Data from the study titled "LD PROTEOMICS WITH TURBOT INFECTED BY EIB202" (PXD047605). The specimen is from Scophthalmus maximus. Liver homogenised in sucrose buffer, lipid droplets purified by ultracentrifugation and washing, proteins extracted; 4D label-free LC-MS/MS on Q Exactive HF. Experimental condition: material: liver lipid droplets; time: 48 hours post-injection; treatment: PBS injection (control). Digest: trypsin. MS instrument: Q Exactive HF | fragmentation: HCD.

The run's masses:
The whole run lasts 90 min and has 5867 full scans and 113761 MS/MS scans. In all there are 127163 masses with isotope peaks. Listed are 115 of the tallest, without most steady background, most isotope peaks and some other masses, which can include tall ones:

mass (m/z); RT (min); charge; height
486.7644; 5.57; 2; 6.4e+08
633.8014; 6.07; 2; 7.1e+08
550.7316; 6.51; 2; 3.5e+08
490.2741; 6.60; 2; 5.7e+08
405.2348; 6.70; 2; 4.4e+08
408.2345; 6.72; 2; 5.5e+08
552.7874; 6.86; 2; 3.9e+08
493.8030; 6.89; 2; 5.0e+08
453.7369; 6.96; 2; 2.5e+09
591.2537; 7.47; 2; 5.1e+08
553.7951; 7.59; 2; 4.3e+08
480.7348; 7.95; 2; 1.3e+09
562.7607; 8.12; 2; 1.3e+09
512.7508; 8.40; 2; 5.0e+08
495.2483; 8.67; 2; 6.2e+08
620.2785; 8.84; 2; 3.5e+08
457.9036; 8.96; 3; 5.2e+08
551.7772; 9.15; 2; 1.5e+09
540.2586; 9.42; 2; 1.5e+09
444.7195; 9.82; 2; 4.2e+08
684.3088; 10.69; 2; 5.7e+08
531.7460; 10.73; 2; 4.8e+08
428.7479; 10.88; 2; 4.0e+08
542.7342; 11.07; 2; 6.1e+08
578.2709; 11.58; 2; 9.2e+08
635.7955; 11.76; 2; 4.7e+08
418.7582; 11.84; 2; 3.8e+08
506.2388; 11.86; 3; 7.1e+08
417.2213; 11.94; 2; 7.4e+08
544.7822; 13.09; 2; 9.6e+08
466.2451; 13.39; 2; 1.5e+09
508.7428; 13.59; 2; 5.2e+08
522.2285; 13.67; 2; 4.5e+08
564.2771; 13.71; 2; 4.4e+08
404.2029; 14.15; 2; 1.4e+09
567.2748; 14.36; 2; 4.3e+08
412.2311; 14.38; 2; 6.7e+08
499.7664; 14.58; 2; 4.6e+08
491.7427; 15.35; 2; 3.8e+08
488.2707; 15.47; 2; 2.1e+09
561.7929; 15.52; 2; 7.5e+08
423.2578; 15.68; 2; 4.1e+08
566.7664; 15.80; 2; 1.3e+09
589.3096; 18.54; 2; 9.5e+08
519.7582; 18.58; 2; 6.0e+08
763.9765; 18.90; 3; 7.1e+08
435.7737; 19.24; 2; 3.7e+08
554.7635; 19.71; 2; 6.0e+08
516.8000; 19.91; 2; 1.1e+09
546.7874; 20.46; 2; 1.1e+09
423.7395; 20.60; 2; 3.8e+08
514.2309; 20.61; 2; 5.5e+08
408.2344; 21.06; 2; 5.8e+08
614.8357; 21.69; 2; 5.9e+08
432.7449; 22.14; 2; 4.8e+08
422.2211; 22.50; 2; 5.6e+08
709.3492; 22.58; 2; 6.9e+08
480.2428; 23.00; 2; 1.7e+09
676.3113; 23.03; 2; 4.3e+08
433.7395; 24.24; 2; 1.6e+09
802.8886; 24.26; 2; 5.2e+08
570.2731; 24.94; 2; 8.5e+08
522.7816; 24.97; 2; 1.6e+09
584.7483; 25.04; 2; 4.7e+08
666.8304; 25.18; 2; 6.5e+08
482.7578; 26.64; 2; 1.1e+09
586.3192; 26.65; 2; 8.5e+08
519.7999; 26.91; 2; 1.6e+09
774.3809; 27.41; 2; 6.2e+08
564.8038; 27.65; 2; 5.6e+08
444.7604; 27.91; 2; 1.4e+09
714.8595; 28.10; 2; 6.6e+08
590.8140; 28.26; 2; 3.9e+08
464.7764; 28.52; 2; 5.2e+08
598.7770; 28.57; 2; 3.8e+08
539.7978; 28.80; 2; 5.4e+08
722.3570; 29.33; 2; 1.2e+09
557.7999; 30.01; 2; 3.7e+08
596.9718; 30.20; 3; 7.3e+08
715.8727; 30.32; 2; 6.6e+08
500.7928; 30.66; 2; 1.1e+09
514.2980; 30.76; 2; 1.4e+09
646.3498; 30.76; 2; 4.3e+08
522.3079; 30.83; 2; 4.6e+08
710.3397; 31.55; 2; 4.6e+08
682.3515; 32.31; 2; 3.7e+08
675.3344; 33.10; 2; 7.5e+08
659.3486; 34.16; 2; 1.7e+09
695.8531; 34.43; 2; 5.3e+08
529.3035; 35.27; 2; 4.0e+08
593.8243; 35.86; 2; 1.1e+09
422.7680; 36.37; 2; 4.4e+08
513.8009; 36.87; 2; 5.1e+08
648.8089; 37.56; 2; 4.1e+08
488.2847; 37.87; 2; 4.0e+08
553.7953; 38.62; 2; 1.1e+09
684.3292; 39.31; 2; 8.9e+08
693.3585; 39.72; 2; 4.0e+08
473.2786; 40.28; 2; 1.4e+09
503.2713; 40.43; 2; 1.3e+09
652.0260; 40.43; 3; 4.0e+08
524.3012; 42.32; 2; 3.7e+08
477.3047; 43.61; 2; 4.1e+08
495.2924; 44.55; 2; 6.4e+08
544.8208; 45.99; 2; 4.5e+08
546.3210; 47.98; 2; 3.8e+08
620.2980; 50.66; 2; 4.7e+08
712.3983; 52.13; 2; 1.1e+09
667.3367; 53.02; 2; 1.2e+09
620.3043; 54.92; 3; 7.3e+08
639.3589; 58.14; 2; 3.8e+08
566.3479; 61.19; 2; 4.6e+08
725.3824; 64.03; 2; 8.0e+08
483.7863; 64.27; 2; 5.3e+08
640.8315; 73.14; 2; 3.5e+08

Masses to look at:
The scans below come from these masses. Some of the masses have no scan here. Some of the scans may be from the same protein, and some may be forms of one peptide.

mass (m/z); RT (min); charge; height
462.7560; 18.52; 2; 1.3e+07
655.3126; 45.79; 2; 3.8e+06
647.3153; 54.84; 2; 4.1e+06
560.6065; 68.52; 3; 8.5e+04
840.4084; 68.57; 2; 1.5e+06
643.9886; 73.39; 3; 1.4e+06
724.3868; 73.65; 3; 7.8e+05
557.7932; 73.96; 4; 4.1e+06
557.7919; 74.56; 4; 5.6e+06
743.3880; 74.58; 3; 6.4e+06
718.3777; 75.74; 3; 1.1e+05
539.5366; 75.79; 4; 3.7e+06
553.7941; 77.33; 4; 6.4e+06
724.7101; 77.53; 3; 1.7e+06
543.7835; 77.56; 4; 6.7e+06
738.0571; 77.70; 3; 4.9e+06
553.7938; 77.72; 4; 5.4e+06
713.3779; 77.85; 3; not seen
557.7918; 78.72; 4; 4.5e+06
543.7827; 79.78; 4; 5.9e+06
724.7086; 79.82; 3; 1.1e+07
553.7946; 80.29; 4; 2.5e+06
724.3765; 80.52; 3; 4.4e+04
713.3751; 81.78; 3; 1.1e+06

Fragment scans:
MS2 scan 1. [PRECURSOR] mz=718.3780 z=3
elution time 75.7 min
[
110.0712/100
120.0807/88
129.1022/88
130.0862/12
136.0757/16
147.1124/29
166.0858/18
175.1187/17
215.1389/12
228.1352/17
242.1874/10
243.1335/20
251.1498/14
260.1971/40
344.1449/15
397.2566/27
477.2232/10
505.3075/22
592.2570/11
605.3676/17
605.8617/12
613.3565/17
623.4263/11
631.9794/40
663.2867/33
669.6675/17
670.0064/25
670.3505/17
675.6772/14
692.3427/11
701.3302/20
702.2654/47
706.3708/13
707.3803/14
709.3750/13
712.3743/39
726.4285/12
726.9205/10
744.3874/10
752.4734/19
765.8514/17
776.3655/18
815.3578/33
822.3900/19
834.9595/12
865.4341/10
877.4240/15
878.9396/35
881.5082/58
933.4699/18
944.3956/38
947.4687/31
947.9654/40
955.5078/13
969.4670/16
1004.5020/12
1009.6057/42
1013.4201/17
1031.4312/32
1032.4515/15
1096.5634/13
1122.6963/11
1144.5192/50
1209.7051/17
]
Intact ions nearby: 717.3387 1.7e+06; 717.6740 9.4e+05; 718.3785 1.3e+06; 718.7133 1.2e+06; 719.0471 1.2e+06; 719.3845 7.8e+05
Interpreted peaks: immonium H at 110.0712, y1-H2O at 129.1022, y7 at 881.5082, b10 at 1144.5192, b6 at 702.2654, y8 at 1009.6057, b16++ isotope at 947.9654, y2 at 260.1971, prec-H2O+++ at 712.3743, b8 at 944.3956, b15++ at 878.9396, b7 at 815.3578, b9 at 1031.4312, b16++ at 947.4687, y1 at 147.1124, y3 at 397.2566, y8++ at 505.3075, b12++ at 701.3302, LE internal at 243.1335, y6 at 752.4734, b14++ at 822.3900, b13++ at 765.8514, b9-H2O at 1013.4201, NL internal at 228.1352, y10 at 1209.7051, y10++ at 605.3676, IH internal at 251.1498, y1-NH3 at 130.0862, y12++ at 726.4285, LE-CO internal at 215.1389, y5 at 623.4263, y9 at 1122.6963, y2-H2O at 242.1874
Candidates, best first:
- M[Oxidation]NLES[Dehydrated]EIESLKEELIHLK, 45%
- M[Oxidation]NLE[Dehydrated]SEIESLKEELIHLK, 20%
- M[Oxidation]NLESE[Dehydrated]IESLKEELIHLK, 20%
Source protein: Putative keratin type I cytoskeletal 18-like isoform 2 (SMAX5B_002699, A0A2U9C280)

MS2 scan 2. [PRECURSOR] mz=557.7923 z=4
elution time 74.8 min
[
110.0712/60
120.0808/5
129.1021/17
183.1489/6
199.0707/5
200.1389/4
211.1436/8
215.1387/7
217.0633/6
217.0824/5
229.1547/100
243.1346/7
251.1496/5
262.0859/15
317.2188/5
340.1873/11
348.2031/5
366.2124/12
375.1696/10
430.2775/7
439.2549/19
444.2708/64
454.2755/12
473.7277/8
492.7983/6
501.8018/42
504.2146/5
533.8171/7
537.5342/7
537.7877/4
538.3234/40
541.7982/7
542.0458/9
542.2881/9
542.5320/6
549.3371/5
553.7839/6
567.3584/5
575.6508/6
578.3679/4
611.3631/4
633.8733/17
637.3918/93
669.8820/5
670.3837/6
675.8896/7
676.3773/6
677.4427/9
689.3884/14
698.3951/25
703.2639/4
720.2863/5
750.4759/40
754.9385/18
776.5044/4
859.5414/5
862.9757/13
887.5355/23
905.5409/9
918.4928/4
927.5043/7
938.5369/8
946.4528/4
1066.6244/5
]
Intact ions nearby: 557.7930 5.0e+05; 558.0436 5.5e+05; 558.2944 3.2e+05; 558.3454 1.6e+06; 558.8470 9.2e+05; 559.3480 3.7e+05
Interpreted peaks: immonium H at 110.0712, y11++ at 698.3951, y12++ at 754.9385, y10++ at 633.8733, y1-H2O at 129.1021, b2 at 262.0859, y11-H2O++ at 689.3884, y14++ at 862.9757, y3 at 454.2755, b3 at 375.1696, y7 at 938.5369, y15++ at 927.5043, y8++ at 533.8171, y14+++ at 575.6508, b6 at 720.2863, y8 at 1066.6244, y4 at 567.3584, b4 at 504.2146, b6-NH3 at 703.2639, y15-H2O++ at 918.4928
Candidates, best first:
- M[Oxidation]NLESEIESLKEELIH[Carbamidomethyl]LK, 55%
Source protein: Putative keratin type I cytoskeletal 18-like isoform 2 (SMAX5B_002699, A0A2U9C280), if the peptide is right

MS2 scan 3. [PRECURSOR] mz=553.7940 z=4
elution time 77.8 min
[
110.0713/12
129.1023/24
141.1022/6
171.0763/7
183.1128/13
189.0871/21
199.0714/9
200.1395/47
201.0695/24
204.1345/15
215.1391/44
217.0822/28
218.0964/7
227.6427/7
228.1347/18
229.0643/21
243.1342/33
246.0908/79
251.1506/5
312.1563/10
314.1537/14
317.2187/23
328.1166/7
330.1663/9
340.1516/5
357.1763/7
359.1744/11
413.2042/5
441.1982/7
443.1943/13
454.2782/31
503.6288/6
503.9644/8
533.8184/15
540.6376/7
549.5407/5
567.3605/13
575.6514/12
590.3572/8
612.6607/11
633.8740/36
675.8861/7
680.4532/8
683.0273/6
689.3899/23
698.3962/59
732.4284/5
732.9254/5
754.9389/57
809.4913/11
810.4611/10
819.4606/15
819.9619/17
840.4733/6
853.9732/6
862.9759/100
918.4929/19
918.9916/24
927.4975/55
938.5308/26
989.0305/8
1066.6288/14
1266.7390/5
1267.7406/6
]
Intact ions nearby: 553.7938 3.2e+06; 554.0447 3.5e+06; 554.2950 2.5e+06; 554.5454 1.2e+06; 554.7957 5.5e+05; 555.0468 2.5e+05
Interpreted peaks: no ion series assigned
Candidates, best first: unknown

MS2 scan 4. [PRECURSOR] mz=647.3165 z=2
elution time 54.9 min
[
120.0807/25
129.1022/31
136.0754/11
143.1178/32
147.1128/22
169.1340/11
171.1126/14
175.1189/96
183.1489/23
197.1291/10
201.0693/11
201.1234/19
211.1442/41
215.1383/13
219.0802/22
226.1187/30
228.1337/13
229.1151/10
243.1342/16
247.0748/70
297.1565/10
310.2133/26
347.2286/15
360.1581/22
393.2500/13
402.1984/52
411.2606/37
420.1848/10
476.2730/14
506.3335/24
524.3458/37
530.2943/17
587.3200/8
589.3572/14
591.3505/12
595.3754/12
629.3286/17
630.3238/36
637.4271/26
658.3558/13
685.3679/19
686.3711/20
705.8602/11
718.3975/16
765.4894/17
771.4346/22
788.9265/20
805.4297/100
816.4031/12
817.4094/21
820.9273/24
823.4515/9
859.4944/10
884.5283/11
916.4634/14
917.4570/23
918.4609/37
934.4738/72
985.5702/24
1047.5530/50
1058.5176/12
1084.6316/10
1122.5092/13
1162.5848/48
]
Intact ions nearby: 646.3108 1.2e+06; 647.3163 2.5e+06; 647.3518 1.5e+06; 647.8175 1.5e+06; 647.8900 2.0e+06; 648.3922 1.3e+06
Interpreted peaks: y7 at 805.4297, y8 at 934.4738, b2 at 247.0748, y9 at 1047.5530, y10 at 1162.5848, y1-H2O at 129.1022, a2 at 219.0802, y1 at 147.1128, b3 at 360.1581, y6 at 718.3975, y3 at 347.2286, y4 at 476.2730, y8-H2O at 916.4634, y5 at 589.3572
Candidates, best first:
- MN[Deamidated]LESEIESLK, 99%
Source protein: Putative keratin type I cytoskeletal 18-like isoform 2 (SMAX5B_002699, A0A2U9C280)

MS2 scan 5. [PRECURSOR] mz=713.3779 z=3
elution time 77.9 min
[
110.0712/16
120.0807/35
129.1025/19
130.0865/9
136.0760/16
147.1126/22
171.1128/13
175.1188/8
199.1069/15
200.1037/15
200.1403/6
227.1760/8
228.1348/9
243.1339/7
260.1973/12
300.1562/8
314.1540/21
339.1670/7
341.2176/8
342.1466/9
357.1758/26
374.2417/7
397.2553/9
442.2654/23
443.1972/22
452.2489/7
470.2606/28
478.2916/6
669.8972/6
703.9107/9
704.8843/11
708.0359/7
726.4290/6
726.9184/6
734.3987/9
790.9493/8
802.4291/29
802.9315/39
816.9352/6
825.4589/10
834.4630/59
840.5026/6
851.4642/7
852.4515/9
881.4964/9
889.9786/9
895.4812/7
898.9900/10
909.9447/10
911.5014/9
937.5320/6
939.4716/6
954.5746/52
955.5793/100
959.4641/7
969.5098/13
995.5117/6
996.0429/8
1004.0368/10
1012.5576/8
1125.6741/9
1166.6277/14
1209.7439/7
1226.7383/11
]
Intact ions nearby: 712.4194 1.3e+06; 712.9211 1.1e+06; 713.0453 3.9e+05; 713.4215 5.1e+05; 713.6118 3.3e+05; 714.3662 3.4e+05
Interpreted peaks: y14++ at 834.4630, y1 at 147.1126, a3 at 314.1540, y1-H2O at 129.1025, immonium H at 110.0712, y2 at 260.1973, y14-H2O++ at 825.4589, y15++ at 898.9900, y17++ at 1004.0368, y3 at 397.2553, b3 at 342.1466, y1-NH3 at 130.0865, y7 at 881.4964, y15-H2O++ at 889.9786, y13++ at 790.9493, y17-NH3++ at 995.5117, y12++ at 726.4290, y11++ at 669.8972
Candidates, best first:
- MN[Ammonia-loss]LESEIESLKEELIHLK, 75%
Source protein: Putative keratin type I cytoskeletal 18-like isoform 2 (SMAX5B_002699, A0A2U9C280), if the peptide is right

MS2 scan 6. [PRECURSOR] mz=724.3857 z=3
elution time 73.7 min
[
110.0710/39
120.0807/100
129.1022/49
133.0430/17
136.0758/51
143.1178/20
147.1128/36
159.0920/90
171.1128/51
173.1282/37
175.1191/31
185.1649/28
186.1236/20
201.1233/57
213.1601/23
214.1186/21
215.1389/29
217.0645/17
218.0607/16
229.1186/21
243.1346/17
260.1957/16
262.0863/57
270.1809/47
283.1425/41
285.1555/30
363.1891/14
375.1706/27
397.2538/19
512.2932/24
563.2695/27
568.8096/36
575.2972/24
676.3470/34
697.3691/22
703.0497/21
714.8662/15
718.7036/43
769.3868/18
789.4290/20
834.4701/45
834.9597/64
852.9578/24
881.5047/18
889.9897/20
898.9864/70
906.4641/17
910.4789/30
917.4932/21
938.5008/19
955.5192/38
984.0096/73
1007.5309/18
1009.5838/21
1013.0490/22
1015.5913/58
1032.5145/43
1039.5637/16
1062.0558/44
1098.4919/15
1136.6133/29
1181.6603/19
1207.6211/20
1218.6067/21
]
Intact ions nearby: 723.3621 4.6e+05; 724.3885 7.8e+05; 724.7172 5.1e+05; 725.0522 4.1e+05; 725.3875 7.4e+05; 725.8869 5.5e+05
Interpreted peaks: y15++ at 898.9864, b2 at 262.0863, y1-H2O at 129.1022, y14++ at 834.4701, prec-NH3+++ at 718.7036, immonium H at 110.0710, y16++ at 955.5192, y1 at 147.1128, b3 at 375.1706, prec-CH4SO+++ at 703.0497, y15-H2O++ at 889.9897, y3 at 397.2538, y7 at 881.5047, y2 at 260.1957
Candidates, best first:
- M[Oxidation]NLESEIESLKEELIHLK, 90%
Source protein: Putative keratin type I cytoskeletal 18-like isoform 2 (SMAX5B_002699, A0A2U9C280)
Another precursor seems to contribute: DLWDQLIAETDK [z=2] - b2 at 229.1186, y3 at 363.1891, y5 at 563.2695, y6 at 676.3470, y8 at 917.4932, y9 at 1032.5145, y10 at 1218.6067

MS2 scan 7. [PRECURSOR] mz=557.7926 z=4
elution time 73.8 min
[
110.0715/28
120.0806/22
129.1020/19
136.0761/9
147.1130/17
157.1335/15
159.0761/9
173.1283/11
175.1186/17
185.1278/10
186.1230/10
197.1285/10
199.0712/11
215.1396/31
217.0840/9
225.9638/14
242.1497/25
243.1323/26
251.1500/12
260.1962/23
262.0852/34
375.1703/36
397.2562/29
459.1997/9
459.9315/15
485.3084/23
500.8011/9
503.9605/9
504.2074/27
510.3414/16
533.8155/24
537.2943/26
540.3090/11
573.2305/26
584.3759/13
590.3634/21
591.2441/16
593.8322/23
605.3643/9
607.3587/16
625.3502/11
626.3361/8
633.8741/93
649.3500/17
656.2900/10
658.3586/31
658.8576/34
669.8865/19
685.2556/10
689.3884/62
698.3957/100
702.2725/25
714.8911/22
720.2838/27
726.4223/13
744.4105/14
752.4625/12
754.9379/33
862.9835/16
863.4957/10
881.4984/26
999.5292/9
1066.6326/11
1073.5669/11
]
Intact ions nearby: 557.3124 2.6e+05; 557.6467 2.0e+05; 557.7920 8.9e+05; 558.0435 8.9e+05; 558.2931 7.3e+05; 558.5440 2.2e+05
Against scan 6, this peptide measures about 57.01 Da heavier. The peaks in common include that scan's b2, b3, y1, y2, y3 and y7. Moved by the same mass, divided by the ion's charge: that scan's y14++ to 862.9835.
Interpreted peaks: y11++ at 698.3957, y10++ at 633.8741, y11-H2O++ at 689.3884, b3 at 375.1703, b2 at 262.0852, y12++ at 754.9379, LE-CO internal at 215.1396, y3 at 397.2562, immonium H at 110.0715, b6 at 720.2838, b4 at 504.2074, y7 at 881.4984, b5-H2O at 573.2305, LE internal at 243.1323, b6-H2O at 702.2725, y8++ at 533.8155, y2 at 260.1962, y9++ at 590.3634, y1-H2O at 129.1020, y1 at 147.1130, y4 at 510.3414, b5 at 591.2441, y14++ at 862.9835, y6 at 752.4625, IH internal at 251.1500, ES-H2O internal at 199.0712, y8 at 1066.6326, y7-H2O at 863.4957, b6-CH4SO at 656.2900, ES internal at 217.0840
Candidates, best first:
- M[Oxidation]NLESEIESLK[Carbamidomethyl]EELIHLK, 90%
Source protein: Putative keratin type I cytoskeletal 18-like isoform 2 (SMAX5B_002699, A0A2U9C280)

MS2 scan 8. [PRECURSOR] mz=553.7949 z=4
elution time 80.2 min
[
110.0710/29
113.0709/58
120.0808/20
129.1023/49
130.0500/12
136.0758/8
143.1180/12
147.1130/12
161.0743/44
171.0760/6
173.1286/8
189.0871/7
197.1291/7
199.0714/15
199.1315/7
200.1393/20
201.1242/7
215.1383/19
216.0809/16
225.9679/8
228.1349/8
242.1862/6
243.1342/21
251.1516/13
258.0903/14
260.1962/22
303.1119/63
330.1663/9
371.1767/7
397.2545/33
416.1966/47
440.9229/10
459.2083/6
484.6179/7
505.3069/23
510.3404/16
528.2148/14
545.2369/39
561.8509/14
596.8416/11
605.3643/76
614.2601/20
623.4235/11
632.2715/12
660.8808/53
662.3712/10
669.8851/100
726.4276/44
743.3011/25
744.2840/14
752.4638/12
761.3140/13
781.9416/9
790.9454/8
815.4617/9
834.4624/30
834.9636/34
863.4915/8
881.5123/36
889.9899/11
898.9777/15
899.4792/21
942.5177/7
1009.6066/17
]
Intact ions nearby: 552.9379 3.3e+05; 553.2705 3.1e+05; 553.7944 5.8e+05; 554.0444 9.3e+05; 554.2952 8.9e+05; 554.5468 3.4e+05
Against scan 7, the neutral mass is about 15.99 Da lighter. Recurring here: that scan's y1, y2, y3, y4, y6 and y7.
Interpreted peaks: y11++ at 669.8851, y10++ at 605.3643, b2 at 303.1119, y11-H2O++ at 660.8808, y1-H2O at 129.1023, b3 at 416.1966, a1 at 161.0743, y12++ at 726.4276, b4 at 545.2369, y7 at 881.5123, y14++ isotope at 834.9636, y3 at 397.2545, y14++ at 834.4624, immonium H at 110.0710, b6-H2O at 743.3011, y8++ at 505.3069, y2 at 260.1962, LE internal at 243.1342, y15++ isotope at 899.4792, NL-CO internal at 200.1393, b5-H2O at 614.2601, LE-CO internal at 215.1383, y8 at 1009.6066, y4 at 510.3404, y15++ at 898.9777, b6-NH3 at 744.2840, y9++ at 561.8509, b4-NH3 at 528.2148, IH internal at 251.1516, b6 at 761.3140, y6 at 752.4638, b5 at 632.2715, y1 at 147.1130, y15-H2O++ at 889.9899, y5 at 623.4235, y10-NH3++ at 596.8416, y13-H2O++ at 781.9416, LES internal at 330.1663, y7-H2O at 863.4915, y13++ at 790.9454, SL-CO internal at 173.1286, NL internal at 228.1349, y3++ at 199.1315, SL internal at 201.1242, y12+++ at 484.6179, y2-H2O at 242.1862, LESE internal at 459.2083
Candidates, best first:
- [Carbamidomethyl]-MNLESEIESLKEELIHLK, 65%
- M[Carbamidomethyl]NLESEIESLKEELIHLK, 10%
Source protein: Putative keratin type I cytoskeletal 18-like isoform 2 (SMAX5B_002699, A0A2U9C280), if the peptide is right

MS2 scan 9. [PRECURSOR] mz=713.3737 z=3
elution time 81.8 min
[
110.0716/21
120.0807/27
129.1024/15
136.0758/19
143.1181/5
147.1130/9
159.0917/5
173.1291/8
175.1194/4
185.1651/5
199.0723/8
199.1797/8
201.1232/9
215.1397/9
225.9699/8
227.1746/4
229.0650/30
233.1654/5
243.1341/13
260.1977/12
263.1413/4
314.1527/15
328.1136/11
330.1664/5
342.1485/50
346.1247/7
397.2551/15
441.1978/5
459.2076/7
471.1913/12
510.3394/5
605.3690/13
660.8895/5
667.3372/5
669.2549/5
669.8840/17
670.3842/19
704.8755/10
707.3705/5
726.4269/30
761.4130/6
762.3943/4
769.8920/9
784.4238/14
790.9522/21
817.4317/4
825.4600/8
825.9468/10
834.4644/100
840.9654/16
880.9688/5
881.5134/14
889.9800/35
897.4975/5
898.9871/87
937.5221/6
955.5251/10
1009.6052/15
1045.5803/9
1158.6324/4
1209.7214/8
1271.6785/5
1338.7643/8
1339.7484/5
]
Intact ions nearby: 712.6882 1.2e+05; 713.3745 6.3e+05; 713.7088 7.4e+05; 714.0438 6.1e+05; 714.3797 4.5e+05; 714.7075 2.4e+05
Against scan 6, this peptide measures about 33.04 Da lighter. Recurring here: that scan's y1, y2, y3, y7, y14++, y15++ and y16++.
Interpreted peaks: y14++ at 834.4644, y15++ at 898.9871, b3 at 342.1485, y15-H2O++ at 889.9800, y12++ at 726.4269, b2 at 229.0650, immonium H at 110.0716, y13++ at 790.9522, y11++ isotope at 670.3842, y11++ at 669.8840, y1-H2O at 129.1024, y3 at 397.2551, a3 at 314.1527, y8 at 1009.6052, y7 at 881.5134, y10++ at 605.3690, LE internal at 243.1341, b4 at 471.1913, y2 at 260.1977, ESE-H2O internal at 328.1136, y14-NH3++ at 825.9468, y16++ at 955.5251, y1 at 147.1130, LE-CO internal at 215.1397, SL internal at 201.1232, y10 at 1209.7214, y14-H2O++ at 825.4600, SL-CO internal at 173.1291, LI-CO internal at 199.1797, y11 at 1338.7643, LESE internal at 459.2076, ESE internal at 346.1247, LES internal at 330.1664, y4 at 510.3394, prec-H2O+++ at 707.3705, b6-H2O at 669.2549, LI internal at 227.1746
Candidates, best first:
- MN[Ammonia-loss]LESEIESLKEELIHLK, 75%
Source protein: Putative keratin type I cytoskeletal 18-like isoform 2 (SMAX5B_002699, A0A2U9C280), if the peptide is right

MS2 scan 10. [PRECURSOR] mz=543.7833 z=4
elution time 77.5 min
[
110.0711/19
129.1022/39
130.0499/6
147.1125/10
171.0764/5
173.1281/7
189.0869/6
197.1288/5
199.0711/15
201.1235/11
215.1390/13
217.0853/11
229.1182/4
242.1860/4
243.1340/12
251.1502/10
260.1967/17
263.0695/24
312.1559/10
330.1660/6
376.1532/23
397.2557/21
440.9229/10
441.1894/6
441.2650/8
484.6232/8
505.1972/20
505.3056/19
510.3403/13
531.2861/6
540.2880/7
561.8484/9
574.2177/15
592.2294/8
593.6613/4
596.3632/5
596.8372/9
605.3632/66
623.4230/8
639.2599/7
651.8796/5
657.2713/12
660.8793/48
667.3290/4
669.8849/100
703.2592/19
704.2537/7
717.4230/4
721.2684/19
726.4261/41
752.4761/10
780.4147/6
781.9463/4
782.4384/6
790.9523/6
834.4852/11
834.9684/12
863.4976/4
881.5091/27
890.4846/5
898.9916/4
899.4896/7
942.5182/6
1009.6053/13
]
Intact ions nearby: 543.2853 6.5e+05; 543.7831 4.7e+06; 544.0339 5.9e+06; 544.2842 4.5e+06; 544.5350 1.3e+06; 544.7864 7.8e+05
Relative to scan 6, this peptide measures about 0.97 Da heavier. Shared peaks include scan 6's y1, y2, y3, y7 and y15++.
Interpreted peaks: y11++ at 669.8849, y10++ at 605.3632, y11-H2O++ at 660.8793, y12++ at 726.4261, y1-H2O at 129.1022, y7 at 881.5091, b2 at 263.0695, b3 at 376.1532, y3 at 397.2557, b4 at 505.1972, immonium H at 110.0711, y8++ at 505.3056, b6 at 721.2684, b6-H2O at 703.2592, y2 at 260.1967, b5-H2O at 574.2177, b2-CH4SO at 199.0711, y8 at 1009.6053, LE-CO internal at 215.1390, y4 at 510.3403, b6-CH4SO at 657.2713, LE internal at 243.1340, SL internal at 201.1235, b3-CH4SO at 312.1559, y1 at 147.1125, IH internal at 251.1502, y9++ at 561.8484, b5 at 592.2294, y5 at 623.4230, y12+++ at 484.6232, SL-CO internal at 173.1281, y15++ isotope at 899.4896, LES internal at 330.1660, y13++ at 790.9523, y13-NH3++ at 782.4384, y10-H2O++ at 596.3632, y12-H2O++ at 717.4230, y2-H2O at 242.1860, y13-H2O++ at 781.9463, y15++ at 898.9916, N[Deamidated]L internal at 229.1182, y7-H2O at 863.4976
Candidates, best first:
- M[Oxidation]N[Deamidated]LESEIESLKEELIHLK, 99%
Source protein: Putative keratin type I cytoskeletal 18-like isoform 2 (SMAX5B_002699, A0A2U9C280)

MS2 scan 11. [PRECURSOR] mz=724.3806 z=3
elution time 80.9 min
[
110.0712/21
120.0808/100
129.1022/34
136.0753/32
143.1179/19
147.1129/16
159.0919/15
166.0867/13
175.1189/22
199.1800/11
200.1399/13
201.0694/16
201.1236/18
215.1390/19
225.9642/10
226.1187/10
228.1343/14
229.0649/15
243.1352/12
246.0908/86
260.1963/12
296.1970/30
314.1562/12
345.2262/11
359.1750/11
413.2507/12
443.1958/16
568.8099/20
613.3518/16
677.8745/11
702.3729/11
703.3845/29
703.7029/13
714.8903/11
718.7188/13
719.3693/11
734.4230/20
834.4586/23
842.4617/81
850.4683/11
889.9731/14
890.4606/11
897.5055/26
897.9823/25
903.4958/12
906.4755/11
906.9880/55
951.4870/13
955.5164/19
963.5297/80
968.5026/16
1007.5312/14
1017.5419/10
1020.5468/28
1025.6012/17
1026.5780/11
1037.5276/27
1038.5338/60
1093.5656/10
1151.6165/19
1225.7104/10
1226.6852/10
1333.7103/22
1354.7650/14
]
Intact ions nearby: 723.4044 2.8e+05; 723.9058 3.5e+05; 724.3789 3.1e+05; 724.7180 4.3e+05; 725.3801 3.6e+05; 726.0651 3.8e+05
Interpreted peaks: b2 at 246.0908, y14++ at 842.4617, y16++ at 963.5297, y15++ at 906.9880, y1-H2O at 129.1022, y17++ at 1020.5468, y7 at 897.5055, y15-H2O++ at 897.9823, immonium H at 110.0712, y12++ at 734.4230, LE-CO internal at 215.1390, SL internal at 201.1236, y8 at 1025.6012, y1 at 147.1129, b2-NH3 at 229.0649, NL internal at 228.1343, y11 at 1354.7650, NL-CO internal at 200.1399, LE internal at 243.1352, y3 at 413.2507, y2 at 260.1963, b3 at 359.1750, y11++ at 677.8745, y10 at 1225.7104
Candidates, best first:
- MNLESEIESLKEELIH[Oxidation]LK, 90%
Source protein: Putative keratin type I cytoskeletal 18-like isoform 2 (SMAX5B_002699, A0A2U9C280)

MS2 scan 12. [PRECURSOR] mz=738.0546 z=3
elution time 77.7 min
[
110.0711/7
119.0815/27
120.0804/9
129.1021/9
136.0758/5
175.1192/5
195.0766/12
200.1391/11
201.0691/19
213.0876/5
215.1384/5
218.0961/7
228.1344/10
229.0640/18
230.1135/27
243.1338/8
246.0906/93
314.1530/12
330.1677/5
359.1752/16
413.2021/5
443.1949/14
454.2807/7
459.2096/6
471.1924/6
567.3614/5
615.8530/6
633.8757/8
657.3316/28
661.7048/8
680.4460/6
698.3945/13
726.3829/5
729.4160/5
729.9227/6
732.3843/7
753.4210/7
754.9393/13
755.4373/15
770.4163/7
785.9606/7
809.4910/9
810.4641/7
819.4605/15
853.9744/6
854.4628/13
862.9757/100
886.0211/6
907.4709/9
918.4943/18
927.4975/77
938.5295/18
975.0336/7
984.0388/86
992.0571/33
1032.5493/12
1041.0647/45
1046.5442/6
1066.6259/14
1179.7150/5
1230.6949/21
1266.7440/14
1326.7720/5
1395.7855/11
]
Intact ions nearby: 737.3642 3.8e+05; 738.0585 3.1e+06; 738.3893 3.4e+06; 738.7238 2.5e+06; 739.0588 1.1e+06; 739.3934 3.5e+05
Compared with scan 7, the neutral mass is about 16.00 Da lighter. The peaks in common include scan 7's y8, y10++, y11++, y12++ and y14++. Moved by the same mass: scan 7's b2 to 246.0906, b3 to 359.1752.
Interpreted peaks: y14++ at 862.9757, b2 at 246.0906, y16++ at 984.0388, y15++ at 927.4975, y17++ at 1041.0647, y15-H2O++ at 918.4943, b2-NH3 at 229.0640, y7 at 938.5295, b3 at 359.1752, y12++ isotope at 755.4373, y13++ at 819.4605, y10 at 1266.7440, y8 at 1066.6259, y12++ at 754.9393, y14-NH3++ at 854.4628, y11++ at 698.3945, y17-NH3++ at 1032.5493, NL-CO internal at 200.1391, y11 at 1395.7855, NL internal at 228.1344, y1-H2O at 129.1021, y6 at 809.4910, y10++ at 633.8757, LE internal at 243.1338, y16-H2O++ at 975.0336, a2 at 218.0961, y3 at 454.2807, immonium H at 110.0711, prec-NH3+++ at 732.3843, b4-NH3 at 471.1924, LESE internal at 459.2096, y14-H2O++ at 853.9744, y5 at 680.4460, y9 at 1179.7150, LE-CO internal at 215.1384, y4 at 567.3614, LES internal at 330.1677
Candidates, best first:
- MNLESEIESLKEELIH[Carbamidomethyl]LK, 75%
Source protein: Putative keratin type I cytoskeletal 18-like isoform 2 (SMAX5B_002699, A0A2U9C280), if the peptide is right

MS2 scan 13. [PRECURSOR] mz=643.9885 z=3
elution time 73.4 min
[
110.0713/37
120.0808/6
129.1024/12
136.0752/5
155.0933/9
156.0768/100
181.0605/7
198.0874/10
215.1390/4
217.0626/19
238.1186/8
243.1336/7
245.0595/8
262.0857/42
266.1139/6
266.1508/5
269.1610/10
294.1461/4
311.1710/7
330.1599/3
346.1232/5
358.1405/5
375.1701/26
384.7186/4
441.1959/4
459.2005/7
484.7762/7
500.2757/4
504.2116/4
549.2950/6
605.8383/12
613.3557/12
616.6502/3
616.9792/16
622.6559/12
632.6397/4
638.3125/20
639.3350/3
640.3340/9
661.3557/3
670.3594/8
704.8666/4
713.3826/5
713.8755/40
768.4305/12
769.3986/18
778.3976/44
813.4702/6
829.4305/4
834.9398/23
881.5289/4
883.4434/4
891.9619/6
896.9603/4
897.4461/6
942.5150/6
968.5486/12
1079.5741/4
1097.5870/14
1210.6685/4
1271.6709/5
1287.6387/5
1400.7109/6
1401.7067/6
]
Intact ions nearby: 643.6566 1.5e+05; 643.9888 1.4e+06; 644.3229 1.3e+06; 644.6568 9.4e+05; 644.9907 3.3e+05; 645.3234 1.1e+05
Relative to scan 6, the neutral mass is about 241.19 Da lighter. Shared peaks include that scan's b2 and b3. Moved by the same mass, divided by the ion's charge: that scan's y14++ to 713.8755 (y12++ here), y15++ to 778.3976 (y13++ here), y16++ to 834.9398 (y14++ here).
Interpreted peaks: y1 at 156.0768, y13++ at 778.3976, b2 at 262.0857, y12++ at 713.8755, immonium H at 110.0713, b3 at 375.1701, y14++ at 834.9398, prec-NH3+++ at 638.3125, y13-H2O++ at 769.3986, y9 at 1097.5870, prec-CH4SO+++ at 622.6559, y6 at 768.4305, y10++ at 605.8383, y8 at 968.5486, b2-CH4SO at 198.0874, y2 at 269.1610, y5 at 640.3340, y11++ at 670.3594, b2-NH3 at 245.0595, y8++ at 484.7762, b3-CH4SO at 311.1710, LE internal at 243.1336, y9++ at 549.2950, y15++ at 891.9619, b3-NH3 at 358.1405, ESE internal at 346.1232, y10 at 1210.6685, y15-NH3++ at 883.4434, y12-H2O++ at 704.8666, y9-H2O at 1079.5741, b4 at 504.2116, y6++ at 384.7186, LKEE internal at 500.2757, LE-CO internal at 215.1390, y11-H2O++ at 661.3557
Candidates, best first:
- M[Oxidation]NLESEIESLKEELIH, 99%
Source protein: Putative keratin type I cytoskeletal 18-like isoform 2 (SMAX5B_002699, A0A2U9C280)

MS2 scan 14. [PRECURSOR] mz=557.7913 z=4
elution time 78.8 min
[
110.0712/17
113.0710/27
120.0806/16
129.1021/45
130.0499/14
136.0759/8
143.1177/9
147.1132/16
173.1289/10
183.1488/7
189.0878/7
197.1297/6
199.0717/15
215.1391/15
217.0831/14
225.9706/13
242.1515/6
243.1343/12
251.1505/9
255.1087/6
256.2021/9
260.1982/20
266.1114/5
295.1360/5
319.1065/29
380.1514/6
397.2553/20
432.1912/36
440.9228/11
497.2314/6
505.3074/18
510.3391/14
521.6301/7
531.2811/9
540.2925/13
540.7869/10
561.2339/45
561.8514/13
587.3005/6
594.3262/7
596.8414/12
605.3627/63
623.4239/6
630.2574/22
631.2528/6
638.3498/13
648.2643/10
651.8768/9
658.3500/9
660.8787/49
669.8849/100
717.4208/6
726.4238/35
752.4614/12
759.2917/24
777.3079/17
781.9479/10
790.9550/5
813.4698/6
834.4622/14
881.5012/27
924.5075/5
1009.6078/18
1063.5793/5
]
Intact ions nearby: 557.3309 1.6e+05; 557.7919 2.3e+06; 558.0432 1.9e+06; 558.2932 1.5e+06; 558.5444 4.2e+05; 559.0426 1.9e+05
Same precursor as scan 7, but 5 min later. A modification may sit on another residue here, which would move the fragments between the two sites. The peaks in common include scan 7's y1, y2, y3, y4, y6 and y7.
Interpreted peaks: y11++ at 669.8849, y10++ at 605.3627, y11-H2O++ at 660.8787, y1-H2O at 129.1021, b4 at 561.2339, b3 at 432.1912, y12++ at 726.4238, b2 at 319.1065, y7 at 881.5012, b6-H2O at 759.2917, b5-H2O at 630.2574, y2 at 260.1982, y3 at 397.2553, y8 at 1009.6078, y8++ at 505.3074, b6 at 777.3079, immonium H at 110.0712, y1 at 147.1132, ES-H2O internal at 199.0717, LE-CO internal at 215.1391, y4 at 510.3391, ES internal at 217.0831, y14++ at 834.4622, y9++ at 561.8514, LE internal at 243.1343, y6 at 752.4614, y13-H2O++ at 781.9479, b5 at 648.2643, IH internal at 251.1505, ES-CO internal at 189.0878, y12-H2O++ at 717.4208, b4-CH4SO at 497.2314, b2-CH4SO at 255.1087, y5 at 623.4239, y13++ at 790.9550
Candidates, best first:
- [Carbamidomethyl]-M[Oxidation]NLESEIESLKEELIHLK, 75%
Source protein: Putative keratin type I cytoskeletal 18-like isoform 2 (SMAX5B_002699, A0A2U9C280), if the peptide is right

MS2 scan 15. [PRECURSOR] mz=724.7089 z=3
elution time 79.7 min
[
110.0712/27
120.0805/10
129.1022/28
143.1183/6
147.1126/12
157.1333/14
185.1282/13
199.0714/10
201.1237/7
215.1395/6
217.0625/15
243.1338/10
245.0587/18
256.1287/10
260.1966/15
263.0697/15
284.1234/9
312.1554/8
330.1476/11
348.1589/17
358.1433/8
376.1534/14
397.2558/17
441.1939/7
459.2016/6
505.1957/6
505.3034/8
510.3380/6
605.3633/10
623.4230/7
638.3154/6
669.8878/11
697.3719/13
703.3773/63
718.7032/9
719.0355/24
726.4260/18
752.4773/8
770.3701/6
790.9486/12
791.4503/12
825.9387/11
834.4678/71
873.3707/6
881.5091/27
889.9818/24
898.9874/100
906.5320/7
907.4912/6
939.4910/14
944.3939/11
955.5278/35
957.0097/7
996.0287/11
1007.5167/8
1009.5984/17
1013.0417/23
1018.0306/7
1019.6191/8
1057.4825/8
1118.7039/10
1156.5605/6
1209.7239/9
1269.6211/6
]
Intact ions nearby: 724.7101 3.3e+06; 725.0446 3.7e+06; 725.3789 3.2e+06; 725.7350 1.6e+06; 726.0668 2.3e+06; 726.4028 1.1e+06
Same neutral mass as scan 10, in a different charge state, but 2 min later. Shared peaks include scan 10's y7, y8, y8++, y10++, y11++, y12++, y13++ and y15++.
Interpreted peaks: y15++ at 898.9874, y14++ at 834.4678, prec-CH4SO+++ at 703.3773, y16++ at 955.5278, y1-H2O at 129.1022, y7 at 881.5091, immonium H at 110.0712, y15-H2O++ at 889.9818, prec-NH3+++ at 719.0355, y17++ at 1013.0417, b2-H2O at 245.0587, y12++ at 726.4260, y3 at 397.2558, y8 at 1009.5984, a3 at 348.1589, y2 at 260.1966, b2 at 263.0697, b3 at 376.1534, y13++ isotope at 791.4503, y1 at 147.1126, y13++ at 790.9486, y11++ at 669.8878, y10++ at 605.3633, b2-CH4SO at 199.0714, LE internal at 243.1338, prec-H2O+++ at 718.7032, y10 at 1209.7239, b3-CH4SO at 312.1554, b3-H2O at 358.1433, y8++ at 505.3034, SL internal at 201.1237, y5 at 623.4230, y4 at 510.3380, LE-CO internal at 215.1395, b4 at 505.1957
Candidates, best first:
- M[Oxidation]N[Deamidated]LESEIESLKEELIHLK, 99%
Source protein: Putative keratin type I cytoskeletal 18-like isoform 2 (SMAX5B_002699, A0A2U9C280)

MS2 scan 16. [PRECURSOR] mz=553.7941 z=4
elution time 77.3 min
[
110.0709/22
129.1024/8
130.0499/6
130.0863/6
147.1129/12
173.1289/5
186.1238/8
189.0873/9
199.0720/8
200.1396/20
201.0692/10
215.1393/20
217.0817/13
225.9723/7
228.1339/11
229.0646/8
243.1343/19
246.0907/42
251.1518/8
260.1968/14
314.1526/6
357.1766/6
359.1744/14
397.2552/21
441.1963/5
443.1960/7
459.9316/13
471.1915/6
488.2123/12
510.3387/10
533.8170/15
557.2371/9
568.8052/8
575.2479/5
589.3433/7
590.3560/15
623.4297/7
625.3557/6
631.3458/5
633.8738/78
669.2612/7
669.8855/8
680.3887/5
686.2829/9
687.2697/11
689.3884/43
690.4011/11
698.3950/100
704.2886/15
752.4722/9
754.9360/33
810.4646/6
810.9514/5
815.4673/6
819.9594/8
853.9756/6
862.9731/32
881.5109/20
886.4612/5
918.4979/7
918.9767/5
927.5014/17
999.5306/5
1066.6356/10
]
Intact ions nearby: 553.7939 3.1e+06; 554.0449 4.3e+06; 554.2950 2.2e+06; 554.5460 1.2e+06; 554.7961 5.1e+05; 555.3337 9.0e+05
Compared with scan 7, the neutral mass is about 15.99 Da lighter. Recurring here: scan 7's y7, y8, y8++, y9++, y10++, y11++, y12++ and y14++. Shifted by that mass: scan 7's b2 to 246.0907, b3 to 359.1744, b4 to 488.2123, b5 to 575.2479, b6 to 704.2886.
Interpreted peaks: y11++ at 698.3950, y10++ at 633.8738, y11-H2O++ at 689.3884, b2 at 246.0907, y12++ at 754.9360, y14++ at 862.9731, immonium H at 110.0709, y3 at 397.2552, y7 at 881.5109, LE-CO internal at 215.1393, NL-CO internal at 200.1396, LE internal at 243.1343, y15++ at 927.5014, y9++ at 590.3560, y8++ at 533.8170, b6 at 704.2886, b3 at 359.1744, y2 at 260.1968, ES internal at 217.0817, b4 at 488.2123, y1 at 147.1129, NL internal at 228.1339, b6-NH3 at 687.2697, y8 at 1066.6356, y4 at 510.3387, b5-H2O at 557.2371, b6-H2O at 686.2829, ES-CO internal at 189.0873, y6 at 752.4722, y1-H2O at 129.1024, ES-H2O internal at 199.0720, IH internal at 251.1518, b2-NH3 at 229.0646, y5 at 623.4297, y15-H2O++ at 918.4979, y10-NH3++ at 625.3557, b4-NH3 at 471.1915, y14-H2O++ at 853.9756, NLE internal at 357.1766, y1-NH3 at 130.0863, y13-NH3++ at 810.9514, b5 at 575.2479, y15-NH3++ at 918.9767
Candidates, best first:
- MNLESEIESLK[Carbamidomethyl]EELIHLK, 90%
Source protein: Putative keratin type I cytoskeletal 18-like isoform 2 (SMAX5B_002699, A0A2U9C280)

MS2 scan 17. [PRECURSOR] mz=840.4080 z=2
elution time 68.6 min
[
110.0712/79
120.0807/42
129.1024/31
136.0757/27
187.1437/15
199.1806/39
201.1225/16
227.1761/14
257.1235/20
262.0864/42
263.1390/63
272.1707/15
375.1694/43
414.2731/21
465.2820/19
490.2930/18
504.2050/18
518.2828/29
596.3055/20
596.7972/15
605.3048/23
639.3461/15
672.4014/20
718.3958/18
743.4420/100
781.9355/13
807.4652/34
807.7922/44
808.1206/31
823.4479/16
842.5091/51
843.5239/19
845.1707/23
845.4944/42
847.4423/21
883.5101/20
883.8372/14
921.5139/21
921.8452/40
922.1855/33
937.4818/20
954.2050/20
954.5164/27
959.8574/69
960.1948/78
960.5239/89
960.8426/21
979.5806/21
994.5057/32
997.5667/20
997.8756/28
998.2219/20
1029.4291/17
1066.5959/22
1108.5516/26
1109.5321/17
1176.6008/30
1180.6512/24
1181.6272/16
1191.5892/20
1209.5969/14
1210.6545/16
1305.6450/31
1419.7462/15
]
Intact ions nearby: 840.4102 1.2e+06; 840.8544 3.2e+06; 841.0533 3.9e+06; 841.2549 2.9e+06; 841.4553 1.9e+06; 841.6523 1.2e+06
Relative to scan 13, this peptide measures about 250.14 Da lighter. The peaks in common include scan 13's b2 and b3. Moved by the same mass: that scan's y6 to 518.2828 (y4 here), y8 to 718.3958 (y6 here), y9 to 847.4423 (y7 here), y10 to 960.5239 (y8 here).
Interpreted peaks: y8 at 960.5239, b3 at 375.1694, b2 at 262.0864, y11 at 1305.6450, y10 at 1176.6008, y4 at 518.2828, y7 at 847.4423, y6 at 718.3958
Candidates, best first:
- M[Oxidation]NLESEIESLKEEL, 99%
Source protein: Putative keratin type I cytoskeletal 18-like isoform 2 (SMAX5B_002699, A0A2U9C280)

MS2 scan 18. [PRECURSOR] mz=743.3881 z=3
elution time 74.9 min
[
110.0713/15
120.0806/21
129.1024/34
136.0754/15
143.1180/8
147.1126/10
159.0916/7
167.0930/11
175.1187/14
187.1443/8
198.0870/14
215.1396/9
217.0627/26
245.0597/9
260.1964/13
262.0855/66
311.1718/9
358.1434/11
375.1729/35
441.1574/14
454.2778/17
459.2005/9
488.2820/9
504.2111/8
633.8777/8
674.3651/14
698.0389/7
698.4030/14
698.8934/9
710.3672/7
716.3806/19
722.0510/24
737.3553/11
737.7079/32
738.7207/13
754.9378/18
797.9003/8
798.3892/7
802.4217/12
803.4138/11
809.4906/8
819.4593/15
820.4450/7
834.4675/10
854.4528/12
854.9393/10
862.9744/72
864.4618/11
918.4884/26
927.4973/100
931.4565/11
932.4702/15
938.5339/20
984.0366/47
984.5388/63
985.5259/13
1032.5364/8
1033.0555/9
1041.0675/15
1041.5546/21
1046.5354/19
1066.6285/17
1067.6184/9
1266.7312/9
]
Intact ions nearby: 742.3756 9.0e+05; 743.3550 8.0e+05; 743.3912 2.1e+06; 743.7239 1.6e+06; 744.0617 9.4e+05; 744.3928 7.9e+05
The same neutral mass as scan 7, in a different charge state. A modification may sit on another residue here, which would move the fragments between the two sites. Recurring here: that scan's b4, y1, y2, y8, y10++, y11++, y12++ and y14++.
Interpreted peaks: y15++ at 927.4973, y14++ at 862.9744, b2 at 262.0855, y16++ isotope at 984.5388, y16++ at 984.0366, b3 at 375.1729, y1-H2O at 129.1024, prec-NH3+++ at 737.7079, y15-H2O++ at 918.4884, prec-CH4SO+++ at 722.0510, y7 at 938.5339, y12++ at 754.9378, y3 at 454.2778, y8 at 1066.6285, y17++ at 1041.0675, immonium H at 110.0713, y13++ at 819.4593, b2-CH4SO at 198.0870, y11++ at 698.4030, y2 at 260.1964, y14-NH3++ at 854.4528, b3-NH3 at 358.1434, y1 at 147.1126, b2-NH3 at 245.0597, b3-CH4SO at 311.1718, y10 at 1266.7312, y6 at 809.4906, b17-H2O++ at 1032.5364, b4 at 504.2111, y10++ at 633.8777
Candidates, best first:
- M[Oxidation]NLESEIESLKEELIH[Carbamidomethyl]LK, 90%
Source protein: Putative keratin type I cytoskeletal 18-like isoform 2 (SMAX5B_002699, A0A2U9C280)

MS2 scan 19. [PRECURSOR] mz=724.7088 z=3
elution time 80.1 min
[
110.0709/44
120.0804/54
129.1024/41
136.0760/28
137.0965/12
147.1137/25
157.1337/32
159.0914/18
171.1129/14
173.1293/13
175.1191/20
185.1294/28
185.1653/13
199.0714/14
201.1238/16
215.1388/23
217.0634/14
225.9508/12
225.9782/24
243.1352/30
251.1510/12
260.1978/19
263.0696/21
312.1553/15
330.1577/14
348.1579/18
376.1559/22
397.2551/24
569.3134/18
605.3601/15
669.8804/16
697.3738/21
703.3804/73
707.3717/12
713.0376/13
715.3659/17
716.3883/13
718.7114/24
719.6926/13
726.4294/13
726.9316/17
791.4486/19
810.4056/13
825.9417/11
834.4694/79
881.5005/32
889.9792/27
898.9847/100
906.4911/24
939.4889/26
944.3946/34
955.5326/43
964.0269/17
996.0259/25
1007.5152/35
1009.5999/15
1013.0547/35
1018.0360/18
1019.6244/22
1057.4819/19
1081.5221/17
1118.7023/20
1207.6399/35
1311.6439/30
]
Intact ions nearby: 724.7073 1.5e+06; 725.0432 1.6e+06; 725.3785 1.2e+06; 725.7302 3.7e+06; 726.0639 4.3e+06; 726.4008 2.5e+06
The same precursor as scan 15 and at about the same time. The peaks in common include scan 15's y8, y10++, y11++, y12++, y14++, y15++, y16++ and y17++.
Interpreted peaks: y15++ at 898.9847, y14++ at 834.4694, prec-CH4SO+++ at 703.3804, immonium H at 110.0709, y16++ at 955.5326, y1-H2O at 129.1024, y17++ at 1013.0547, y7 at 881.5005, y15-H2O++ at 889.9792, y1 at 147.1137, y3 at 397.2551, prec-H2O+++ at 718.7114, b3 at 376.1559, b2 at 263.0696, y2 at 260.1978, a3 at 348.1579, y12++ isotope at 726.9316, y11++ at 669.8804, b3-CH4SO at 312.1553, y8 at 1009.5999, y10++ at 605.3601, b2-CH4SO at 199.0714, y12++ at 726.4294, y14-NH3++ at 825.9417
Candidates, best first:
- M[Oxidation]N[Deamidated]LESEIESLKEELIHLK, 99%
Source protein: Putative keratin type I cytoskeletal 18-like isoform 2 (SMAX5B_002699, A0A2U9C280)

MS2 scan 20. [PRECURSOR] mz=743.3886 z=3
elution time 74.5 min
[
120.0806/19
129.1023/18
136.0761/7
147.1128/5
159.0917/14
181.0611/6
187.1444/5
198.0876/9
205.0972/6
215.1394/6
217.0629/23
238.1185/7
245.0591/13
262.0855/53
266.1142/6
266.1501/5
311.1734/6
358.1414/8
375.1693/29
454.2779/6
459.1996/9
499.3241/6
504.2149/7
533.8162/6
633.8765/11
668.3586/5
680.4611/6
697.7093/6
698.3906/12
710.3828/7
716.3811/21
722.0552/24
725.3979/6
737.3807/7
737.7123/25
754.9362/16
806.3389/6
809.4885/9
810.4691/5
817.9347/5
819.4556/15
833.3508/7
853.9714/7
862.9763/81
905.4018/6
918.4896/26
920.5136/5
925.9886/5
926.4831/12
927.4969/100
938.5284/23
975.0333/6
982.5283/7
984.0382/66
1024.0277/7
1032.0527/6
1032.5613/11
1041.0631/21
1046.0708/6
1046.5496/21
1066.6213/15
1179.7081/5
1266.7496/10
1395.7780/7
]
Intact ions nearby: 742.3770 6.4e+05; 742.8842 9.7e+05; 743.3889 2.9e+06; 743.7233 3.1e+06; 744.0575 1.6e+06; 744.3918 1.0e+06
The same precursor as scan 18 and at about the same time. Recurring here: that scan's y10++, y11++, y12++, y13++, y14++, y15++, y16++ and y17++.
Interpreted peaks: y15++ at 927.4969, y14++ at 862.9763, y16++ at 984.0382, b2 at 262.0855, b3 at 375.1693, y15-H2O++ at 918.4896, prec-NH3+++ at 737.7123, prec-CH4SO+++ at 722.0552, y7 at 938.5284, y17++ at 1041.0631, y1-H2O at 129.1023, y12++ at 754.9362, y13++ at 819.4556, y8 at 1066.6213, b2-NH3 at 245.0591, y11++ at 698.3906, y10++ at 633.8765, y17-H2O++ isotope at 1032.5613, y10 at 1266.7496, y6 at 809.4885, b2-CH4SO at 198.0876, b3-NH3 at 358.1414, y14-H2O++ at 853.9714, y11 at 1395.7780, prec-H2O+++ at 737.3807, b4 at 504.2149, b3-CH4SO at 311.1734, y8++ at 533.8162, y17-H2O++ at 1032.0527, y16-H2O++ at 975.0333, y3 at 454.2779, y1 at 147.1128, y7-H2O at 920.5136, y9 at 1179.7081
Candidates, best first:
- M[Oxidation]NLESEIESLKEELIH[Carbamidomethyl]LK, 75%
Source protein: Putative keratin type I cytoskeletal 18-like isoform 2 (SMAX5B_002699, A0A2U9C280), if the peptide is right

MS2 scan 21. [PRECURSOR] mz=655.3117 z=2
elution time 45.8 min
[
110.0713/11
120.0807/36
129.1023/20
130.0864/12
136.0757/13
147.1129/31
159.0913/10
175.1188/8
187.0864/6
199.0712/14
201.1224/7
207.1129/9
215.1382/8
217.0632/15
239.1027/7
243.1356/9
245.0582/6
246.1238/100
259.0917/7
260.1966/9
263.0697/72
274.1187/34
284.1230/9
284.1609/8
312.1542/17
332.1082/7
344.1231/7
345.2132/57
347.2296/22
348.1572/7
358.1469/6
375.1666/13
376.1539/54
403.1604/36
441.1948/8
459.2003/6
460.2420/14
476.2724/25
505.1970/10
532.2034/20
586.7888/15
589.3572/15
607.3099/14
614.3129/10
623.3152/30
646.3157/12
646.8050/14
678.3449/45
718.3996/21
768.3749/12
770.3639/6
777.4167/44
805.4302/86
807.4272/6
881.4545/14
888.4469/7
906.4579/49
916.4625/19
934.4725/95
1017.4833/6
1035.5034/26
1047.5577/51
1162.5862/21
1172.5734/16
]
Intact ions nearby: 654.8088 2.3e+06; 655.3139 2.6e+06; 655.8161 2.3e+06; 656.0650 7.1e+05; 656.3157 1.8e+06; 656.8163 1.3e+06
Relative to scan 4, this peptide measures about 15.99 Da heavier. Recurring here: scan 4's y3, y4, y5, y6, y7, y8, y9 and y10. Shifted by that mass: that scan's b2 to 263.0697, b3 to 376.1539.
Interpreted peaks: y8 at 934.4725, y7 at 805.4302, b2 at 263.0697, b3 at 376.1539, y9 at 1047.5577, y1 at 147.1129, prec-CH4SO++ at 623.3152, y4 at 476.2724, y3 at 347.2296, y6 at 718.3996, y10 at 1162.5862, y1-H2O at 129.1023, y8-H2O at 916.4625, b3-CH4SO at 312.1542, y5 at 589.3572, b2-CH4SO at 199.0712, prec-NH3++ at 646.8050, y1-NH3 at 130.0864, b4 at 505.1970, LE internal at 243.1356, y2 at 260.1966, LE-CO internal at 215.1382, b4-CH4SO at 441.1948, SL internal at 201.1224, a3 at 348.1572, b3-H2O at 358.1469, b2-H2O at 245.0582
Candidates, best first:
- M[Oxidation]N[Deamidated]LESEIESLK, 99%
Source protein: Putative keratin type I cytoskeletal 18-like isoform 2 (SMAX5B_002699, A0A2U9C280)

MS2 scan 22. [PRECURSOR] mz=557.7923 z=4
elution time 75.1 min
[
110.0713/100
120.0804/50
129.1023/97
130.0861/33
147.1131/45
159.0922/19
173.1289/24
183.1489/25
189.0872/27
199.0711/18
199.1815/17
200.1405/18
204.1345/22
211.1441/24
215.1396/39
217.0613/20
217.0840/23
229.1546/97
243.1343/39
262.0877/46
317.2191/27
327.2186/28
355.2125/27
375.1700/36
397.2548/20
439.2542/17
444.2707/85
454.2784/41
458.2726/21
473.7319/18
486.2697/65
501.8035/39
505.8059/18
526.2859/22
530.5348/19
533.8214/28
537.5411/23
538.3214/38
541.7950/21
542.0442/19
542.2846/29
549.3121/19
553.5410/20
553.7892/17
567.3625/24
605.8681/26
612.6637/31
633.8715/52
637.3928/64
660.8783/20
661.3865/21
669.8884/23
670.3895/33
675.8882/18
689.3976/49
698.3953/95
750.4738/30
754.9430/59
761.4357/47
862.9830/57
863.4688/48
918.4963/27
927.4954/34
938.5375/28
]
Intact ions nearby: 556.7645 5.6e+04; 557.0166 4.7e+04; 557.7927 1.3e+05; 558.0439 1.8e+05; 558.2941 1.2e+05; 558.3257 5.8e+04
Same precursor as scan 7. A modification may sit on another residue here, which would move the fragments between the two sites. The peaks in common include scan 7's b2, b3, y1, y8++, y10++, y11++, y12++ and y14++.
Interpreted peaks: immonium H at 110.0713, y1-H2O at 129.1023, y11++ at 698.3953, y12++ at 754.9430, y14++ at 862.9830, y10++ at 633.8715, y11-H2O++ at 689.3976, b2 at 262.0877, y1 at 147.1131, y3 at 454.2784, b3 at 375.1700, y15++ at 927.4954, y1-NH3 at 130.0861, y7 at 938.5375, y8++ at 533.8214, y15-H2O++ at 918.4963, y4 at 567.3625, prec-CH4SO++++ at 541.7950, prec-NH3++++ at 553.5410, prec-CH4SO++++ isotope at 542.0442, prec-NH3++++ isotope at 553.7892
Candidates, best first:
- M[Oxidation]NLESEIESLKEELIH[Carbamidomethyl]LK, 60%
Source protein: Putative keratin type I cytoskeletal 18-like isoform 2 (SMAX5B_002699, A0A2U9C280), if the peptide is right

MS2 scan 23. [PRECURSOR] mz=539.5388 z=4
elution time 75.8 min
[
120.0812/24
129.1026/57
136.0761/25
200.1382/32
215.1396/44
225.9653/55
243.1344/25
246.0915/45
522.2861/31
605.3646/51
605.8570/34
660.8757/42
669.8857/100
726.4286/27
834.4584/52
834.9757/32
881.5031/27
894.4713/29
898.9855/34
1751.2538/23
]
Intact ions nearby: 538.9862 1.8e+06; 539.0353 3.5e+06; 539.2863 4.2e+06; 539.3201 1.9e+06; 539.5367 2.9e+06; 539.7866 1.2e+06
Against scan 16, this peptide measures about 57.02 Da lighter. Recurring here: that scan's b2 and y7. Shifted by that mass, divided by the ion's charge: that scan's y10++ to 605.3646, y11++ to 669.8857, y12++ to 726.4286, y14++ to 834.4584, y15++ to 898.9855.
Interpreted peaks: y11++ at 669.8857, y1-H2O at 129.1026, y14++ at 834.4584, y10++ at 605.3646, b2 at 246.0915, LE-CO internal at 215.1396, y11-H2O++ at 660.8757, y15++ at 898.9855, y12++ at 726.4286, y7 at 881.5031, LE internal at 243.1344
Candidates, best first:
- MNLESEIESLKEELIHLK, 90%
Source protein: Putative keratin type I cytoskeletal 18-like isoform 2 (SMAX5B_002699, A0A2U9C280)

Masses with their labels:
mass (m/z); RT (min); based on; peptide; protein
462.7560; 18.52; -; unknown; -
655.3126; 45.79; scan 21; M[Oxidation]N[Deamidated]LESEIESLK; Putative keratin type I cytoskeletal 18-like isoform 2 (A0A2U9C280)
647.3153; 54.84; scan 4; MN[Deamidated]LESEIESLK; Putative keratin type I cytoskeletal 18-like isoform 2 (A0A2U9C280)
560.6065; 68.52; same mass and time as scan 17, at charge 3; M[Oxidation]NLESEIESLKEEL; Putative keratin type I cytoskeletal 18-like isoform 2 (A0A2U9C280)
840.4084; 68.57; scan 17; M[Oxidation]NLESEIESLKEEL; Putative keratin type I cytoskeletal 18-like isoform 2 (A0A2U9C280)
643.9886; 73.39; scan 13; M[Oxidation]NLESEIESLKEELIH; Putative keratin type I cytoskeletal 18-like isoform 2 (A0A2U9C280)
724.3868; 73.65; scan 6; M[Oxidation]NLESEIESLKEELIHLK; Putative keratin type I cytoskeletal 18-like isoform 2 (A0A2U9C280)
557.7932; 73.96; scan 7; M[Oxidation]NLESEIESLK[Carbamidomethyl]EELIHLK; Putative keratin type I cytoskeletal 18-like isoform 2 (A0A2U9C280)
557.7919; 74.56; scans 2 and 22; M[Oxidation]NLESEIESLKEELIH[Carbamidomethyl]LK (uncertain); Putative keratin type I cytoskeletal 18-like isoform 2 (A0A2U9C280), if the peptide is right
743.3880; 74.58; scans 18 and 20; M[Oxidation]NLESEIESLKEELIH[Carbamidomethyl]LK; Putative keratin type I cytoskeletal 18-like isoform 2 (A0A2U9C280)
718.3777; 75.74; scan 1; M[Oxidation]NLES[Dehydrated]EIESLKEELIHLK (site uncertain); Putative keratin type I cytoskeletal 18-like isoform 2 (A0A2U9C280)
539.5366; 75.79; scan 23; MNLESEIESLKEELIHLK; Putative keratin type I cytoskeletal 18-like isoform 2 (A0A2U9C280)
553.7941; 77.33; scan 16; MNLESEIESLK[Carbamidomethyl]EELIHLK; Putative keratin type I cytoskeletal 18-like isoform 2 (A0A2U9C280)
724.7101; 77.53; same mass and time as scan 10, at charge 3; M[Oxidation]N[Deamidated]LESEIESLKEELIHLK; Putative keratin type I cytoskeletal 18-like isoform 2 (A0A2U9C280)
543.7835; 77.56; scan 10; M[Oxidation]N[Deamidated]LESEIESLKEELIHLK; Putative keratin type I cytoskeletal 18-like isoform 2 (A0A2U9C280)
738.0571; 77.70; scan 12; MNLESEIESLKEELIH[Carbamidomethyl]LK (uncertain); Putative keratin type I cytoskeletal 18-like isoform 2 (A0A2U9C280), if the peptide is right
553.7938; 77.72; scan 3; unknown; -
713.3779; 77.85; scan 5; MN[Ammonia-loss]LESEIESLKEELIHLK (uncertain); Putative keratin type I cytoskeletal 18-like isoform 2 (A0A2U9C280), if the peptide is right
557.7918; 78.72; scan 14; [Carbamidomethyl]-M[Oxidation]NLESEIESLKEELIHLK (uncertain); Putative keratin type I cytoskeletal 18-like isoform 2 (A0A2U9C280), if the peptide is right
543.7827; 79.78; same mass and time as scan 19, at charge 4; M[Oxidation]N[Deamidated]LESEIESLKEELIHLK; Putative keratin type I cytoskeletal 18-like isoform 2 (A0A2U9C280)
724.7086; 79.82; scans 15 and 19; M[Oxidation]N[Deamidated]LESEIESLKEELIHLK; Putative keratin type I cytoskeletal 18-like isoform 2 (A0A2U9C280)
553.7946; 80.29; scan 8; [Carbamidomethyl]-MNLESEIESLKEELIHLK (uncertain); Putative keratin type I cytoskeletal 18-like isoform 2 (A0A2U9C280), if the peptide is right
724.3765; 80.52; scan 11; MNLESEIESLKEELIH[Oxidation]LK; Putative keratin type I cytoskeletal 18-like isoform 2 (A0A2U9C280)
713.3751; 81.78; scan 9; MN[Ammonia-loss]LESEIESLKEELIHLK (uncertain); Putative keratin type I cytoskeletal 18-like isoform 2 (A0A2U9C280), if the peptide is right

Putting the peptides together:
- Scans 1, 4, 6, 7, 10, 11, 13, 15, 16, 17, 18, 19, 21 and 23: 4 peptides of Putative keratin type I cytoskeletal 18-like isoform 2 (SMAX5B_002699, A0A2U9C280). These scans cover residues 205-222 of its 435 residues. Scans 2, 5, 8, 9, 12, 14, 20 and 22 may belong here too.